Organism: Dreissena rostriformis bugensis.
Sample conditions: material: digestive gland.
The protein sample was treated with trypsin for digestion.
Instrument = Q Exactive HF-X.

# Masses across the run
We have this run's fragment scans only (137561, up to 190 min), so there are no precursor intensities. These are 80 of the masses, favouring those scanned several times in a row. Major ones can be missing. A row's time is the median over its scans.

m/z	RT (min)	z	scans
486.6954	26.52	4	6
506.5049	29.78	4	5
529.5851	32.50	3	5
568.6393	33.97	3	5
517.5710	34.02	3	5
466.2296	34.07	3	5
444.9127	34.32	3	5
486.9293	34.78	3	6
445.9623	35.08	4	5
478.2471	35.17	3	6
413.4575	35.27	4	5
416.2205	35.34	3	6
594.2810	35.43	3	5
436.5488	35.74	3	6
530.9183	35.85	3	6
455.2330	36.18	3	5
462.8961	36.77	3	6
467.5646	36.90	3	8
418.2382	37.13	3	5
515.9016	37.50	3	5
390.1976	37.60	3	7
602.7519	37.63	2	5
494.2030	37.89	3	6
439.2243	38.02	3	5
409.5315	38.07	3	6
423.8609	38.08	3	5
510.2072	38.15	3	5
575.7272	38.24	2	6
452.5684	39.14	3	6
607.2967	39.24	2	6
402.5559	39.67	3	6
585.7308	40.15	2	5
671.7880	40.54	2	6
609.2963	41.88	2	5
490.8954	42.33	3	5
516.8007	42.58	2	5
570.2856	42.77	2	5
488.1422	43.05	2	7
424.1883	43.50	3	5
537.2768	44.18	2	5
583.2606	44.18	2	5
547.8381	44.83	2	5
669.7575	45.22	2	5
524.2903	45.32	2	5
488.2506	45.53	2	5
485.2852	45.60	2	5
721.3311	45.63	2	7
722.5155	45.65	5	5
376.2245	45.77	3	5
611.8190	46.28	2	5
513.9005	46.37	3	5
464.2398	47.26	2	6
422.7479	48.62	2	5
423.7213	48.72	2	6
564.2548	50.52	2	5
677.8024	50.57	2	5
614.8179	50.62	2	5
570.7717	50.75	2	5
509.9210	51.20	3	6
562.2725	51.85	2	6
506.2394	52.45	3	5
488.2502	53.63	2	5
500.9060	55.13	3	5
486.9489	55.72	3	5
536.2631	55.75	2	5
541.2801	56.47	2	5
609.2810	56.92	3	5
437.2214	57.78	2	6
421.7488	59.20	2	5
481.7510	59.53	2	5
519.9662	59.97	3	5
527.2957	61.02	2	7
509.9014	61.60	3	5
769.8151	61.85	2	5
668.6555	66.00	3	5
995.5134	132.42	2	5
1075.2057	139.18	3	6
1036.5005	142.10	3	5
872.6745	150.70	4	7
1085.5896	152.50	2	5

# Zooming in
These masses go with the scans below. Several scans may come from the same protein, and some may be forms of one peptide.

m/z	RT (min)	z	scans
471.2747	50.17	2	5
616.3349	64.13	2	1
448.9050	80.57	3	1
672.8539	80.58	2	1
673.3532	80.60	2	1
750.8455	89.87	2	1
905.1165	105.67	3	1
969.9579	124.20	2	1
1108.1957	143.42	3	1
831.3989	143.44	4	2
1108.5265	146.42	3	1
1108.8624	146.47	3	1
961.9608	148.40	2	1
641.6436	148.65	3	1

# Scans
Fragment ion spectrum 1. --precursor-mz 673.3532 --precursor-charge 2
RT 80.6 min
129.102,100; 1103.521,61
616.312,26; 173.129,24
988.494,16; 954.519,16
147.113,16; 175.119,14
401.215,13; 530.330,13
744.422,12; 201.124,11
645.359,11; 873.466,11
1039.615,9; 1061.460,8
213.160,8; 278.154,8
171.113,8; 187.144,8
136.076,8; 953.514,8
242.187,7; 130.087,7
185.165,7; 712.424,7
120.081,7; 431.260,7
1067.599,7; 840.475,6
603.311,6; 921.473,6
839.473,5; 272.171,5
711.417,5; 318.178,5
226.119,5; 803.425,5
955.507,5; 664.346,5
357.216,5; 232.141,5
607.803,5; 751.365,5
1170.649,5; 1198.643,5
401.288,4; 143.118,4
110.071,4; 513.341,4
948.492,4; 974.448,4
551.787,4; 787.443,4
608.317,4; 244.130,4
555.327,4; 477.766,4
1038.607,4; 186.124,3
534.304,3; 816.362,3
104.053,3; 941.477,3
Peak assignments: 175.119 = y_1 | 242.187 = b_2 | 357.216 = b_3 | 401.288 = y_3 | 530.330 = y_4 | 607.803 = y_10-NH3^2+ | 616.312 = y_10^2+ | 645.359 = y_5 | 664.346 = precursor-NH3^2+ | 744.422 = y_6 | 873.466 = y_7 | 988.494 = y_8 | 1103.521 = y_9
Candidates, best first:
1. LKDDEVDELLR isolated at M+1, 0.99
Protein: EF-hand domain-containing protein (DPMN_095713, A0A9D4L7Y8, Dreissena polymorpha)

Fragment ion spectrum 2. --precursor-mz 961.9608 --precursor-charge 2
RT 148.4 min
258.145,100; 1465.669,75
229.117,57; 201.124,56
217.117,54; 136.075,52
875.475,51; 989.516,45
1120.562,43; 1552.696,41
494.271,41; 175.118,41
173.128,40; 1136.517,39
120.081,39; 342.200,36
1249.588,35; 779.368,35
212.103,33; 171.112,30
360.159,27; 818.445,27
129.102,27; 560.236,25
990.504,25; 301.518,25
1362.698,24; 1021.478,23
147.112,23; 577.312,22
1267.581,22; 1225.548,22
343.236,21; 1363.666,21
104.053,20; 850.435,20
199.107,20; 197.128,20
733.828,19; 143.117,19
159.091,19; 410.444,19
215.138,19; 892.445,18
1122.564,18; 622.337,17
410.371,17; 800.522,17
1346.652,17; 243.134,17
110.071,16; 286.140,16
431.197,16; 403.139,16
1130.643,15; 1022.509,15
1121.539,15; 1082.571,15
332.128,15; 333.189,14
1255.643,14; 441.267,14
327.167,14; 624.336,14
Peak assignments: 104.053 = Imm-M | 173.128 = a_2 | 175.118 = y_1 | 201.124 = b_2 | 258.145 = b_3 | 286.140 = SPT internal | 333.189 = y_3 | 577.312 = y_5 | 779.368 = y_7 | 892.445 = y_8 | 1021.478 = y_9 | 1136.517 = y_10 | 1267.581 = y_11 | 1465.669 = y_13 | 1552.696 = y_14
Candidates, best first:
1. SIGISPTMDEISDMLGTR, 0.99
Protein: EF-hand domain-containing protein (DPMN_095713, A0A9D4L7Y8, Dreissena polymorpha)
Likely interfering peptide: DIMAEIEMNGPVQATFR [z=2] - 229.117 = b_2 | 360.159 = b_3 | 431.197 = b_4 | 494.271 = y_4 | 560.236 = b_5 | 818.445 = y_7 | 875.475 = y_8 | 989.516 = y_9 | 1120.562 = y_10

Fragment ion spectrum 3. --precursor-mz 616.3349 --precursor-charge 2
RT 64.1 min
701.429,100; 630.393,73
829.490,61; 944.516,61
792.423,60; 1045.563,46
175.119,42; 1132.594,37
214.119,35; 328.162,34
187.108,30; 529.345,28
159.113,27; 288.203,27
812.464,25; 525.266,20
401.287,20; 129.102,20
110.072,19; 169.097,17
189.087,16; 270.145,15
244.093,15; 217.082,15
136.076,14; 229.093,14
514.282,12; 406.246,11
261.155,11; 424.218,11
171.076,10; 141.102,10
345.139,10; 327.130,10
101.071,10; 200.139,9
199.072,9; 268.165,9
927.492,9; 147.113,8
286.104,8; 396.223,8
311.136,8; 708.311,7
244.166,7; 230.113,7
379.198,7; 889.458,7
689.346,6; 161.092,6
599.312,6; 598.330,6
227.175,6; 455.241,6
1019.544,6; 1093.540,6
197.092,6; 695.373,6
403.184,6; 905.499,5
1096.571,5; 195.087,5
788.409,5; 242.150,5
Peak assignments: 101.071 = Imm-Q | 159.113 = a_2 | 161.092 = ST-CO internal | 169.097 = b_2-H2O | 171.076 = ST-H2O internal | 175.119 = y_1 | 187.108 = b_2 | 189.087 = ST internal | 199.072 = TD-H2O internal | 217.082 = TD internal | 227.175 = II internal | 230.113 = TQ internal | 242.150 = QI internal | 244.093 = DQ internal | 270.145 = b_3-H2O | 288.203 = y_2 | 327.130 = TDQ-H2O internal | 345.139 = TDQ internal | 401.287 = y_3 | 403.184 = b_4 | 406.246 = y_7-H2O^2+ | 514.282 = y_9-H2O^2+ | 529.345 = y_4 | 630.393 = y_5 | 701.429 = y_6 | 812.464 = y_7-NH3 | 829.490 = y_7 | 927.492 = y_8-NH3 | 944.516 = y_8 | 1045.563 = y_9 | 1132.594 = y_10
Candidates, best first:
1. VSTDQATQIIR, 0.99
Protein: EF-hand domain-containing protein (DPMN_095713, A0A9D4L7Y8, Dreissena polymorpha)

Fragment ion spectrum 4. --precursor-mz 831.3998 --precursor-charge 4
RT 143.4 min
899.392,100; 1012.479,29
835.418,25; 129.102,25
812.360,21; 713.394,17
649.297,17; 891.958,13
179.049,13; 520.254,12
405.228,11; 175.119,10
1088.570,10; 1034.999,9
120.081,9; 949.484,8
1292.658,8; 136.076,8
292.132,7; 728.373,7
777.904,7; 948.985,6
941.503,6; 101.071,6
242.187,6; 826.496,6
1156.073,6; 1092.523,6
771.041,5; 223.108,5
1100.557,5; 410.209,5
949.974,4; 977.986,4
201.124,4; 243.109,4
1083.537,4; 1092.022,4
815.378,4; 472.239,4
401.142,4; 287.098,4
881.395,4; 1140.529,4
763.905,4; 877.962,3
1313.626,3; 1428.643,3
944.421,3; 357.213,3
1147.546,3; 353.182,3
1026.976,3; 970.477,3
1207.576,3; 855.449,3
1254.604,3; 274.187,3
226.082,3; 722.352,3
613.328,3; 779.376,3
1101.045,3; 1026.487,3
Peak assignments: 101.071 = Imm-Q | 136.076 = Imm-Y | 175.119 = y_1 | 201.124 = IS internal | 242.187 = b_2 | 243.109 = NQ internal | 274.187 = y_2 | 287.098 = NGD internal | 357.213 = b_3 | 401.142 = NGDN internal | 405.228 = y_3 | 472.239 = b_4 | 520.254 = y_4 | 649.297 = y_5 | 728.373 = b_12^2+ | 771.041 = b_20^3+ | 777.904 = b_13^2+ | 812.360 = y_6 | 815.378 = b_7 | 835.418 = b_14^2+ | 891.958 = b_15^2+ | 899.392 = y_7 | 944.421 = b_8 | 948.985 = b_16^2+ | 949.484 = b_16^2+ iso1 | 1012.479 = y_8 | 1026.487 = b_18-NH3^2+ | 1034.999 = b_18^2+ | 1092.022 = b_19^2+ | 1092.523 = b_19^2+ iso1 | 1140.529 = y_9 | 1147.546 = b_20-NH3^2+ | 1254.604 = y_21^2+
Candidates, best first:
1. LKDDEVDELLREVDINGDNQISYEDMVR, 0.99
Protein: EF-hand domain-containing protein (DPMN_095713, A0A9D4L7Y8, Dreissena polymorpha)

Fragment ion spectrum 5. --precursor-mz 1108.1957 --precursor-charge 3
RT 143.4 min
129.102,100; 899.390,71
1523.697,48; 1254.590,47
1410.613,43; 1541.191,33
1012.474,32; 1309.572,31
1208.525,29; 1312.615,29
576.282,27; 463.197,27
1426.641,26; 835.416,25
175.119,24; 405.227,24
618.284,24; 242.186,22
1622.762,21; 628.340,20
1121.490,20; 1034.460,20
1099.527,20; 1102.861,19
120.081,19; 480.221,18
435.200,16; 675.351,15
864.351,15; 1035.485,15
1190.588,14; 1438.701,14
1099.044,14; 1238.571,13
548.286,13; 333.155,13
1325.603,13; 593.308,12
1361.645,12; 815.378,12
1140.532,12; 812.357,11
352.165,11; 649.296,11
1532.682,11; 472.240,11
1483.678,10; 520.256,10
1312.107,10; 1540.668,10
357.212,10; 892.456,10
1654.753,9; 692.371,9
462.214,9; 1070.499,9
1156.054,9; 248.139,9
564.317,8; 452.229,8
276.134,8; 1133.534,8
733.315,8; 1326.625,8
The same neutral mass as scan 4, in a different charge state and at about the same time. Recurring here: scan 4's y_1, y_3, y_4, y_5, y_6, y_7, y_8 and y_9.
Peak assignments: 175.119 = y_1 | 242.186 = b_2 | 357.212 = b_3 | 405.227 = y_3 | 472.240 = b_4 | 520.256 = y_4 | 649.296 = y_5 | 812.357 = y_6 | 815.378 = b_7 | 835.416 = b_14^2+ | 899.390 = y_7 | 1012.474 = y_8 | 1070.499 = y_27^3+ | 1133.534 = y_19^2+ | 1140.532 = y_9 | 1156.054 = b_20^2+ | 1254.590 = y_10 | 1312.107 = y_22^2+ | 1312.615 = y_22^2+ iso1 | 1361.645 = y_23^2+ | 1426.641 = y_12 | 1438.701 = b_12-NH3 | 1483.678 = y_25^2+ | 1532.682 = y_26-NH3^2+ | 1540.668 = y_13 | 1541.191 = y_26^2+
Candidates, best first:
1. LKDDEVDELLREVDINGDNQISYEDMVR, 0.99
Protein: EF-hand domain-containing protein (DPMN_095713, A0A9D4L7Y8, Dreissena polymorpha)
Likely interfering peptide: QFGFLVLTTSSGIMDNEEAR [z=2] - 276.134 = b_2 | 333.155 = b_3 | 480.221 = b_4 | 593.308 = b_5 | 618.284 = y_5 | 692.371 = b_6 | 864.351 = y_7 | 1034.460 = y_9 | 1121.490 = y_10 | 1208.525 = y_11 | 1309.572 = y_12 | 1410.613 = y_13 | 1523.697 = y_14 | 1622.762 = y_15

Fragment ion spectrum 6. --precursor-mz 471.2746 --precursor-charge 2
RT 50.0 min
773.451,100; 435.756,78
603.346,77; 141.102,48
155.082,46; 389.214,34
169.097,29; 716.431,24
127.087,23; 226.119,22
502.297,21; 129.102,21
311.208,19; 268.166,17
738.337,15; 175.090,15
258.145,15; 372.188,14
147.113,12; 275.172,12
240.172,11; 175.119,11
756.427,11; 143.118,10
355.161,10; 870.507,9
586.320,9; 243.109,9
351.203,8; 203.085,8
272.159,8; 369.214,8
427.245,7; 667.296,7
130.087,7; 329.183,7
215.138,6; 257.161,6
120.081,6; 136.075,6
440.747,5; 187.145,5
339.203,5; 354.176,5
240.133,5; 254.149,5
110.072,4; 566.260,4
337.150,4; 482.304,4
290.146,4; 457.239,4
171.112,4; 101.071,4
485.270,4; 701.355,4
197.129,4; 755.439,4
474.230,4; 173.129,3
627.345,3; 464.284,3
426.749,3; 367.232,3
Peak assignments: 101.071 = Imm-Q | 127.087 = PG-CO internal | 129.102 = y_1-H2O | 130.087 = y_1-NH3 | 141.102 = a_2 | 143.118 = GI-CO internal | 147.113 = y_1 | 155.082 = PG internal | 169.097 = b_2 | 171.112 = GI internal | 187.145 = IT-CO internal | 197.129 = IT-H2O internal | 215.138 = IT internal | 226.119 = b_3 | 243.109 = NQ internal | 254.149 = GIT-H2O internal | 257.161 = y_2-H2O | 258.145 = y_2-NH3 | 268.166 = PGI internal | 272.159 = GIT internal | 275.172 = y_2 | 311.208 = a_4 | 329.183 = TLN internal | 339.203 = b_4 | 369.214 = PGIT internal | 372.188 = y_3-NH3 | 389.214 = y_3 | 426.749 = y_8-H2O^2+ | 427.245 = y_8-NH3^2+ | 435.756 = y_8^2+ | 457.239 = TLNQ internal | 485.270 = y_4-NH3 | 502.297 = y_4 | 586.320 = y_5-NH3 | 603.346 = y_5 | 716.431 = y_6 | 755.439 = y_7-H2O | 756.427 = y_7-NH3 | 773.451 = y_7 | 870.507 = y_8
Candidates, best first:
1. APGITLNQK, 0.99
Protein: EF-hand domain-containing protein (DPMN_095713, A0A9D4L7Y8, Dreissena polymorpha)

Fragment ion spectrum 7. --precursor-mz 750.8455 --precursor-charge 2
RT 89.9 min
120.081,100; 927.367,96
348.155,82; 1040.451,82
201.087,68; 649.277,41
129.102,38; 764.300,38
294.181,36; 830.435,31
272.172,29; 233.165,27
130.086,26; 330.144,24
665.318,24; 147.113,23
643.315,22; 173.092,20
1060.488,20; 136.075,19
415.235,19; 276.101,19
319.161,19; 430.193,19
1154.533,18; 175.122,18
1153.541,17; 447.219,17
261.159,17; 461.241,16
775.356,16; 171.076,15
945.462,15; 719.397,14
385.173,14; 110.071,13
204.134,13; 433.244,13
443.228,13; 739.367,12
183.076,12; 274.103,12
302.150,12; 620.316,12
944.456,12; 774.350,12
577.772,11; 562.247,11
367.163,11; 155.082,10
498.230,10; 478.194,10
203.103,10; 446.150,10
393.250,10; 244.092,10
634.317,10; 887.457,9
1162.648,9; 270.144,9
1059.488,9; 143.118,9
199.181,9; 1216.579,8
Peak assignments: 120.081 = Imm-F | 129.102 = y_1-H2O | 130.086 = y_1-NH3 | 136.075 = Imm-Y | 147.113 = y_1 | 173.092 = a_2 | 183.076 = b_2-H2O | 201.087 = b_2 | 204.134 = y_2 | 233.165 = FI-CO internal | 244.092 = DQ internal | 261.159 = FI internal | 319.161 = y_3 | 330.144 = b_3-H2O | 348.155 = b_3 | 430.193 = y_4-NH3 | 433.244 = a_4 | 443.228 = b_4-H2O | 446.150 = DSDQ internal | 447.219 = y_4 | 461.241 = b_4 | 562.247 = y_5 | 649.277 = y_6 | 764.300 = y_7 | 927.367 = y_8 | 1040.451 = y_9 | 1153.541 = y_10
Candidates, best first:
1. EAFIIYDSDQDGK, 0.99
Protein: EF-hand domain-containing protein (DPMN_095713, A0A9D4L7Y8, Dreissena polymorpha)

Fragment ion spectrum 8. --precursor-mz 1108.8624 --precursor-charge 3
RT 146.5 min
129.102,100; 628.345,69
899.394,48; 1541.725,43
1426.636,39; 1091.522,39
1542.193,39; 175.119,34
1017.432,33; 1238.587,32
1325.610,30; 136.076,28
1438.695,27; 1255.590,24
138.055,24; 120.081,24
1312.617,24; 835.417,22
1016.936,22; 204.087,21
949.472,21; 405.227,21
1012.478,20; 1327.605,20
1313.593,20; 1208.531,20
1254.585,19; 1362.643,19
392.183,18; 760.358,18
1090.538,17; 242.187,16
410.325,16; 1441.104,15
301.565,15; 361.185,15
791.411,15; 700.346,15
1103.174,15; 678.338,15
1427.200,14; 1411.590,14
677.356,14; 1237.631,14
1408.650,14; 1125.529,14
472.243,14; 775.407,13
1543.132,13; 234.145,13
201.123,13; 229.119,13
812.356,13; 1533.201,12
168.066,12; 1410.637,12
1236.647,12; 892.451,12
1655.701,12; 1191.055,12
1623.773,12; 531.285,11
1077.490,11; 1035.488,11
Peak assignments: 136.076 = Imm-Y | 175.119 = y_1 | 242.187 = b_2 | 405.227 = y_3 | 472.243 = b_4 | 700.346 = b_6 | 812.356 = y_6 | 835.417 = b_14^2+ | 899.394 = y_7 | 949.472 = b_16^2+ | 1012.478 = y_8 | 1035.488 = b_18^2+ | 1077.490 = y_18^2+ | 1125.529 = y_19-NH3^2+ | 1254.585 = y_10 | 1255.590 = y_10 iso1 | 1312.617 = y_22^2+ | 1426.636 = y_12 | 1438.695 = b_12-NH3 | 1533.201 = y_26-NH3^2+
Candidates, best first:
1. LKDDEVDELLREVDIN(+0.98)GDNQISYEDMVR isolated at M+1, 0.90
Protein: EF-hand domain-containing protein (DPMN_095713, A0A9D4L7Y8, Dreissena polymorpha)

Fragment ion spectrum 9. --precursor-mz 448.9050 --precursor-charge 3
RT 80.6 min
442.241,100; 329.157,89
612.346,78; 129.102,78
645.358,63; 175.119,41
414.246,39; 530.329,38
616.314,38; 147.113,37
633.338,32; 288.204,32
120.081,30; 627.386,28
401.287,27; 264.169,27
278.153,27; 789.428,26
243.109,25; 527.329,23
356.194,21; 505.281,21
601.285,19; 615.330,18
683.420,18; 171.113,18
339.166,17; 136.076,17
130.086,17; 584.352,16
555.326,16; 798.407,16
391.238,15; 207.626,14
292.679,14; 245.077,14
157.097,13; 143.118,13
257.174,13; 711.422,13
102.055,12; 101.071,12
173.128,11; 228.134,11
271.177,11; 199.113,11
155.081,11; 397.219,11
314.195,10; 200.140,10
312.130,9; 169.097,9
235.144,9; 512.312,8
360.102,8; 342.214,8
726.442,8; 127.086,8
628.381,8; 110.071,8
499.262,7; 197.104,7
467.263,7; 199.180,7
Peak assignments: 102.055 = Imm-E | 175.119 = y_1 | 271.177 = y_2-NH3 | 288.204 = y_2 | 401.287 = y_3 | 530.329 = y_4 | 601.285 = b_5 | 616.314 = y_10^2+ | 645.358 = y_5
Candidates, best first:
1. LKDDEVDELLR, 0.99
Protein: EF-hand domain-containing protein (DPMN_095713, A0A9D4L7Y8, Dreissena polymorpha)
Likely interfering peptide: GRDLIGVQNLMK [z=3] - 147.113 = y_1 | 278.153 = y_2 | 329.157 = b_3 | 391.238 = y_3 | 442.241 = b_4 | 505.281 = y_4 | 555.326 = b_5 | 612.346 = b_6 | 633.338 = y_5 | 789.428 = y_7

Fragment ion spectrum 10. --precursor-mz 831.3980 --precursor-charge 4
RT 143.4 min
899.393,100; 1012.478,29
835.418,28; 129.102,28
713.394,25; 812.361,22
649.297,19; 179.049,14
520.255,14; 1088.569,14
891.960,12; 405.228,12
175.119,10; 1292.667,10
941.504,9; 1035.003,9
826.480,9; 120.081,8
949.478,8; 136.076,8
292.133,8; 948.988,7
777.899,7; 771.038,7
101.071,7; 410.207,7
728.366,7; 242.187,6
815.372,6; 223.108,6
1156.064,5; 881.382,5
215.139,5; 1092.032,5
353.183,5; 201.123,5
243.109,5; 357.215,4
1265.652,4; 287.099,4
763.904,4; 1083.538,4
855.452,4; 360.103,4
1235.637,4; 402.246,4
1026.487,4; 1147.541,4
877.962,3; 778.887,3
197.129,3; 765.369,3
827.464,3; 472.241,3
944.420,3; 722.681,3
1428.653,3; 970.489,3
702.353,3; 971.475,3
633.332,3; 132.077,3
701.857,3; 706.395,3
Same neutral mass as scan 5, at another charge and at about the same time. The peaks in common include scan 5's b_20^2+, y_1, y_3, y_4, y_5, y_6, y_7 and y_8.
Peak assignments: 101.071 = Imm-Q | 136.076 = Imm-Y | 175.119 = y_1 | 201.123 = IS internal | 242.187 = b_2 | 243.109 = NQ internal | 287.099 = NGD internal | 357.215 = b_3 | 360.103 = DDE internal | 405.228 = y_3 | 472.241 = b_4 | 520.255 = y_4 | 649.297 = y_5 | 728.366 = b_12^2+ | 771.038 = b_20^3+ | 777.899 = b_13^2+ | 812.361 = y_6 | 815.372 = b_7 | 835.418 = b_14^2+ | 881.382 = y_7-H2O | 891.960 = b_15^2+ | 899.393 = y_7 | 944.420 = b_8 | 948.988 = b_16^2+ | 1012.478 = y_8 | 1026.487 = b_18-NH3^2+ | 1035.003 = b_18^2+ | 1092.032 = b_19^2+ | 1147.541 = b_20-NH3^2+ | 1156.064 = b_20^2+
Candidates, best first:
1. LKDDEVDELLREVDINGDNQISYEDMVR, 0.99
Protein: EF-hand domain-containing protein (DPMN_095713, A0A9D4L7Y8, Dreissena polymorpha)

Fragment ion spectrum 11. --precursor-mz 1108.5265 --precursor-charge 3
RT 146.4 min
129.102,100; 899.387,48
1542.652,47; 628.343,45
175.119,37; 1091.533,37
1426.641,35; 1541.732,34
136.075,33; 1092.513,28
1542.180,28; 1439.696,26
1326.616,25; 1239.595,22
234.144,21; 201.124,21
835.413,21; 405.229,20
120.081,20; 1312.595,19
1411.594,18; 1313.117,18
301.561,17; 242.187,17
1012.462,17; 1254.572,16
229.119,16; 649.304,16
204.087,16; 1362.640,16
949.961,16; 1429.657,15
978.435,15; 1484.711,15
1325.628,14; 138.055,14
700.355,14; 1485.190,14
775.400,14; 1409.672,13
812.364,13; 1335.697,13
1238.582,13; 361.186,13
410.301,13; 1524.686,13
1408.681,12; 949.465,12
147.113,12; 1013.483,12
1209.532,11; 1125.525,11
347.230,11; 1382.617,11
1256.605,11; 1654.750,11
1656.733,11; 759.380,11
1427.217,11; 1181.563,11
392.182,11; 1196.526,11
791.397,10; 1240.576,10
Relative to scan 4, this peptide measures about 0.99 Da heavier. The peaks in common include that scan's b_2, b_14^2+, y_1, y_3, y_5, y_6, y_7 and y_8. Moved by the same mass, divided by the ion's charge: that scan's b_16^2+ to 949.465, b_19^2+ to 1092.513.
Peak assignments: 136.075 = Imm-Y | 175.119 = y_1 | 242.187 = b_2 | 405.229 = y_3 | 649.304 = y_5 | 700.355 = b_6 | 812.364 = y_6 | 835.413 = b_14^2+ | 899.387 = y_7 | 949.465 = b_16^2+ | 949.961 = b_16^2+ iso1 | 1012.462 = y_8 | 1092.513 = b_19^2+ | 1125.525 = y_19-NH3^2+ | 1181.563 = y_20-H2O^2+ | 1254.572 = y_10 | 1256.605 = b_22^2+ | 1312.595 = y_22^2+ | 1426.641 = y_12 | 1654.750 = y_14
Candidates, best first:
1. LKDDEVDELLREVDIN(+0.98)GDNQISYEDMVR, 0.90
Protein: EF-hand domain-containing protein (DPMN_095713, A0A9D4L7Y8, Dreissena polymorpha)

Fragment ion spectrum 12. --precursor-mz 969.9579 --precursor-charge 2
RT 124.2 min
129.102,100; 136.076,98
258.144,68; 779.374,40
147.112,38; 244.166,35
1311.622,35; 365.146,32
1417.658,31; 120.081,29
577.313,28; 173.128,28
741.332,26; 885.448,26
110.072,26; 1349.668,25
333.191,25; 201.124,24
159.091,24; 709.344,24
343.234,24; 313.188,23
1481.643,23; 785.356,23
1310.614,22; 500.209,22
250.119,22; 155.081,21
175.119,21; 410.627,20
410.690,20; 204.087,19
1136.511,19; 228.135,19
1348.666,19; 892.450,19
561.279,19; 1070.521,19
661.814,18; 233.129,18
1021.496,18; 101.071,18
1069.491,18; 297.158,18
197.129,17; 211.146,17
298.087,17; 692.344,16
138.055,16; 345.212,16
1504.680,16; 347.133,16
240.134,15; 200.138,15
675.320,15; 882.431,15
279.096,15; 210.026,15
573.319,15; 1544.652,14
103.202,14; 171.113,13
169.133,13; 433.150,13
Against scan 2, this peptide measures about 15.99 Da heavier. Shared peaks include scan 2's b_3, y_1, y_3, y_5, y_7, y_8, y_9 and y_10. Shifted by that mass: scan 2's y_13 to 1481.643.
Peak assignments: 173.128 = a_2 | 175.119 = y_1 | 201.124 = b_2 | 240.134 = b_3-H2O | 258.144 = b_3 | 333.191 = y_3 | 577.313 = y_5 | 675.320 = y_6-NH3 | 692.344 = y_6 | 741.332 = y_13^2+ | 779.374 = y_7 | 892.450 = y_8 | 1021.496 = y_9 | 1136.511 = y_10 | 1417.658 = y_13-CH4SO | 1481.643 = y_13
Candidates, best first:
1. SIGISPTM(+15.99)DEISDMLGTR, 0.99
Protein: EF-hand domain-containing protein (DPMN_095713, A0A9D4L7Y8, Dreissena polymorpha)

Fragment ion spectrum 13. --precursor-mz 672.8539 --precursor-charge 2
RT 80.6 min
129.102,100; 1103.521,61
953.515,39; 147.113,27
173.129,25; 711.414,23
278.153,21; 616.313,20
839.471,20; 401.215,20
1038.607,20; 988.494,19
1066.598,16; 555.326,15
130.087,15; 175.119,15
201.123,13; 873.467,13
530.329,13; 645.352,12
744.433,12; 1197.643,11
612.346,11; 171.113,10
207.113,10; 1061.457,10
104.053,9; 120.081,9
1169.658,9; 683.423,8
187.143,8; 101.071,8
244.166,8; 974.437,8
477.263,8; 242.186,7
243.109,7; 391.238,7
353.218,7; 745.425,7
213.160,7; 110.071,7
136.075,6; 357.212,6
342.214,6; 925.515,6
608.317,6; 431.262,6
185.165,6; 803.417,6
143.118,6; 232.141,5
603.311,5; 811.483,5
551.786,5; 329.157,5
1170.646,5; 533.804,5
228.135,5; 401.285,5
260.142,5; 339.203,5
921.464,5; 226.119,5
Same neutral mass as scan 9, at another charge and at about the same time. Shared peaks include scan 9's y_1, y_3, y_4, y_5 and y_10^2+.
Peak assignments: 175.119 = y_1 | 242.186 = b_2 | 339.203 = b_3-H2O | 357.212 = b_3 | 401.285 = y_3 | 530.329 = y_4 | 616.313 = y_10^2+ | 645.352 = y_5 | 873.467 = y_7 | 988.494 = y_8 | 1103.521 = y_9
Candidates, best first:
1. LKDDEVDELLR, 0.99
Protein: EF-hand domain-containing protein (DPMN_095713, A0A9D4L7Y8, Dreissena polymorpha)
Likely interfering peptide: GRDLIGVQNLMK [z=2] - 147.113 = y_1 | 278.153 = y_2 | 329.157 = b_3 | 391.238 = y_3 | 555.326 = b_5 | 612.346 = b_6 | 711.414 = b_7 | 839.471 = b_8 | 953.515 = b_9 | 1066.598 = b_10 | 1197.643 = b_11

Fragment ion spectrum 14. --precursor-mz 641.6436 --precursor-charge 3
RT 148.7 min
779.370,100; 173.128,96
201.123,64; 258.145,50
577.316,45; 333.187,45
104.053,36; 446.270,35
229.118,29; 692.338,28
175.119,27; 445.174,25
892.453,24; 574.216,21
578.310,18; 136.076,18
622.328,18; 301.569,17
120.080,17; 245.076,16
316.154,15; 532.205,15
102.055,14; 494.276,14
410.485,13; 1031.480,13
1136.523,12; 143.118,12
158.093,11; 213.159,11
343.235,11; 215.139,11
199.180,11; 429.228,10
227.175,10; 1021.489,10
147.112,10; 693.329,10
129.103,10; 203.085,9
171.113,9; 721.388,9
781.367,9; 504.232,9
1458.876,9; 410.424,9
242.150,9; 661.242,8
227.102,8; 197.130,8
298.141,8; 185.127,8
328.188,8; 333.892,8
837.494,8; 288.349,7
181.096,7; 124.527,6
The same neutral mass as scan 2, in a different charge state and at about the same time. Recurring here: that scan's b_3, y_1, y_3, y_5, y_7, y_8, y_9 and y_10.
Peak assignments: 102.055 = Imm-E | 104.053 = Imm-M | 143.118 = IG-CO internal | 158.093 = y_1-NH3 | 171.113 = IG internal | 173.128 = a_2 | 175.119 = y_1 | 201.123 = b_2 | 245.076 = DE internal | 258.145 = b_3 | 333.187 = y_3 | 445.174 = PTMD internal | 446.270 = y_4 | 574.216 = PTMDE internal | 577.316 = y_5 | 692.338 = y_6 | 779.370 = y_7 | 892.453 = y_8 | 1021.489 = y_9 | 1136.523 = y_10
Candidates, best first:
1. SIGISPTMDEISDMLGTR, 0.99
Protein: EF-hand domain-containing protein (DPMN_095713, A0A9D4L7Y8, Dreissena polymorpha)

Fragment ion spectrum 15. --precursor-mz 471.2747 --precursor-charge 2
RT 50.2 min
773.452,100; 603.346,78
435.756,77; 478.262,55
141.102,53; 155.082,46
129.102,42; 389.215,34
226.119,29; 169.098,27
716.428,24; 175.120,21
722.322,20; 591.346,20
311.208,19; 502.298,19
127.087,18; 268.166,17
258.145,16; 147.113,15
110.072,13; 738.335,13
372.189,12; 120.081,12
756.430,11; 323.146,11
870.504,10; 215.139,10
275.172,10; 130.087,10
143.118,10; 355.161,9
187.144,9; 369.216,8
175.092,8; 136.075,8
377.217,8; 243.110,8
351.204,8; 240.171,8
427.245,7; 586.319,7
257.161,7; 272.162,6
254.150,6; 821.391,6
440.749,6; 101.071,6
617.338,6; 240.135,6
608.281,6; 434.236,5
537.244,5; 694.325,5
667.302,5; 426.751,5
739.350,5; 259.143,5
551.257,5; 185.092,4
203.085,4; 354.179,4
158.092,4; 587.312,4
Same precursor as scan 6 and at about the same time. The peaks in common include scan 6's y_2, y_3, y_4, y_5, y_6, y_7, y_8 and y_8^2+.
Peak assignments: 101.071 = Imm-Q | 127.087 = PG-CO internal | 129.102 = y_1-H2O | 130.087 = y_1-NH3 | 141.102 = a_2 | 147.113 = y_1 | 155.082 = PG internal | 169.098 = b_2 | 187.144 = IT-CO internal | 215.139 = IT internal | 226.119 = b_3 | 243.110 = NQ internal | 254.150 = GIT-H2O internal | 257.161 = y_2-H2O | 258.145 = y_2-NH3 | 268.166 = PGI internal | 272.162 = GIT internal | 275.172 = y_2 | 369.216 = PGIT internal | 372.189 = y_3-NH3 | 389.215 = y_3 | 426.751 = y_8-H2O^2+ | 427.245 = y_8-NH3^2+ | 435.756 = y_8^2+ | 502.298 = y_4 | 586.319 = y_5-NH3 | 603.346 = y_5 | 716.428 = y_6 | 756.430 = y_7-NH3 | 773.452 = y_7 | 870.504 = y_8
Candidates, best first:
1. APGITLNQK, 0.99
Protein: EF-hand domain-containing protein (DPMN_095713, A0A9D4L7Y8, Dreissena polymorpha)

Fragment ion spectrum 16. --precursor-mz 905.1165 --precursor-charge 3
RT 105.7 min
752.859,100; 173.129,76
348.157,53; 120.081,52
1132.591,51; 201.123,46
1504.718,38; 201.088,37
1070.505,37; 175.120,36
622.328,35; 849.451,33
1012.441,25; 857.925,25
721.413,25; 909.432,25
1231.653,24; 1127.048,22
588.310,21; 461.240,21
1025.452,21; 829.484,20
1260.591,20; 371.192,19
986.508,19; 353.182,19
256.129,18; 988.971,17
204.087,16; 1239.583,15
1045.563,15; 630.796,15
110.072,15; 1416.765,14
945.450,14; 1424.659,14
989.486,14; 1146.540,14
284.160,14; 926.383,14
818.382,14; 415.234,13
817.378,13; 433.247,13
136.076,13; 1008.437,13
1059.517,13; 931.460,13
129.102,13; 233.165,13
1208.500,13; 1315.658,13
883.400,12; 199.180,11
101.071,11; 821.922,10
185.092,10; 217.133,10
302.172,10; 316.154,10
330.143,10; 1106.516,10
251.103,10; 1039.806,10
Compared with scan 7, the neutral mass is about 1212.65 Da heavier. Recurring here: scan 7's b_2, b_3 and b_4. Shifted by that mass: that scan's y_2 to 1416.765 (y_13 here).
Peak assignments: 101.071 = Imm-Q | 120.081 = Imm-F | 136.076 = Imm-Y | 175.120 = y_1 | 201.088 = b_2 | 330.143 = b_3-H2O | 348.157 = b_3 | 461.240 = b_4 | 821.922 = y_15-NH3^2+ | 829.484 = y_7 | 931.460 = y_17^2+ | 988.971 = y_18^2+ | 1045.563 = y_9 | 1070.505 = y_19^2+ | 1127.048 = y_20^2+ | 1132.591 = y_10 | 1231.653 = y_11 | 1416.765 = y_13
Candidates, best first:
1. EAFIIYDSDQDGKVSTDQATQIIR, 0.98
Protein: EF-hand domain-containing protein (DPMN_095713, A0A9D4L7Y8, Dreissena polymorpha)

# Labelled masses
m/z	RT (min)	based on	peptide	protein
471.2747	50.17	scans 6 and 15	APGITLNQK	EF-hand domain-containing protein (A0A9D4L7Y8)
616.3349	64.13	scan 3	VSTDQATQIIR	EF-hand domain-containing protein (A0A9D4L7Y8)
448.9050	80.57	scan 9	LKDDEVDELLR	EF-hand domain-containing protein (A0A9D4L7Y8)
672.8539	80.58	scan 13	LKDDEVDELLR	EF-hand domain-containing protein (A0A9D4L7Y8)
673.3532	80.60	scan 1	LKDDEVDELLR isolated at M+1	EF-hand domain-containing protein (A0A9D4L7Y8)
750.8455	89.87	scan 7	EAFIIYDSDQDGK	EF-hand domain-containing protein (A0A9D4L7Y8)
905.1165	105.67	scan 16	EAFIIYDSDQDGKVSTDQATQIIR	EF-hand domain-containing protein (A0A9D4L7Y8)
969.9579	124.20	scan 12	SIGISPTM(+15.99)DEISDMLGTR	EF-hand domain-containing protein (A0A9D4L7Y8)
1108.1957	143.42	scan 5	LKDDEVDELLREVDINGDNQISYEDMVR	EF-hand domain-containing protein (A0A9D4L7Y8)
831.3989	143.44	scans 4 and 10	LKDDEVDELLREVDINGDNQISYEDMVR	EF-hand domain-containing protein (A0A9D4L7Y8)
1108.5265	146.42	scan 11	LKDDEVDELLREVDIN(+0.98)GDNQISYEDMVR	EF-hand domain-containing protein (A0A9D4L7Y8)
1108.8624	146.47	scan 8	LKDDEVDELLREVDIN(+0.98)GDNQISYEDMVR isolated at M+1	EF-hand domain-containing protein (A0A9D4L7Y8)
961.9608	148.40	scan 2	SIGISPTMDEISDMLGTR	EF-hand domain-containing protein (A0A9D4L7Y8)
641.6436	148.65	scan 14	SIGISPTMDEISDMLGTR	EF-hand domain-containing protein (A0A9D4L7Y8)

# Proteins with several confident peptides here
- Scans 1, 2, 3, 4, 5, 6, 7, 8, 9, 10, 11, 12, 13, 14, 15 and 16: 7 peptides of EF-hand domain-containing protein (DPMN_095713, A0A9D4L7Y8, Dreissena polymorpha). These scans cover residues 2-10, 17-58 and 117-144 of its 150 residues.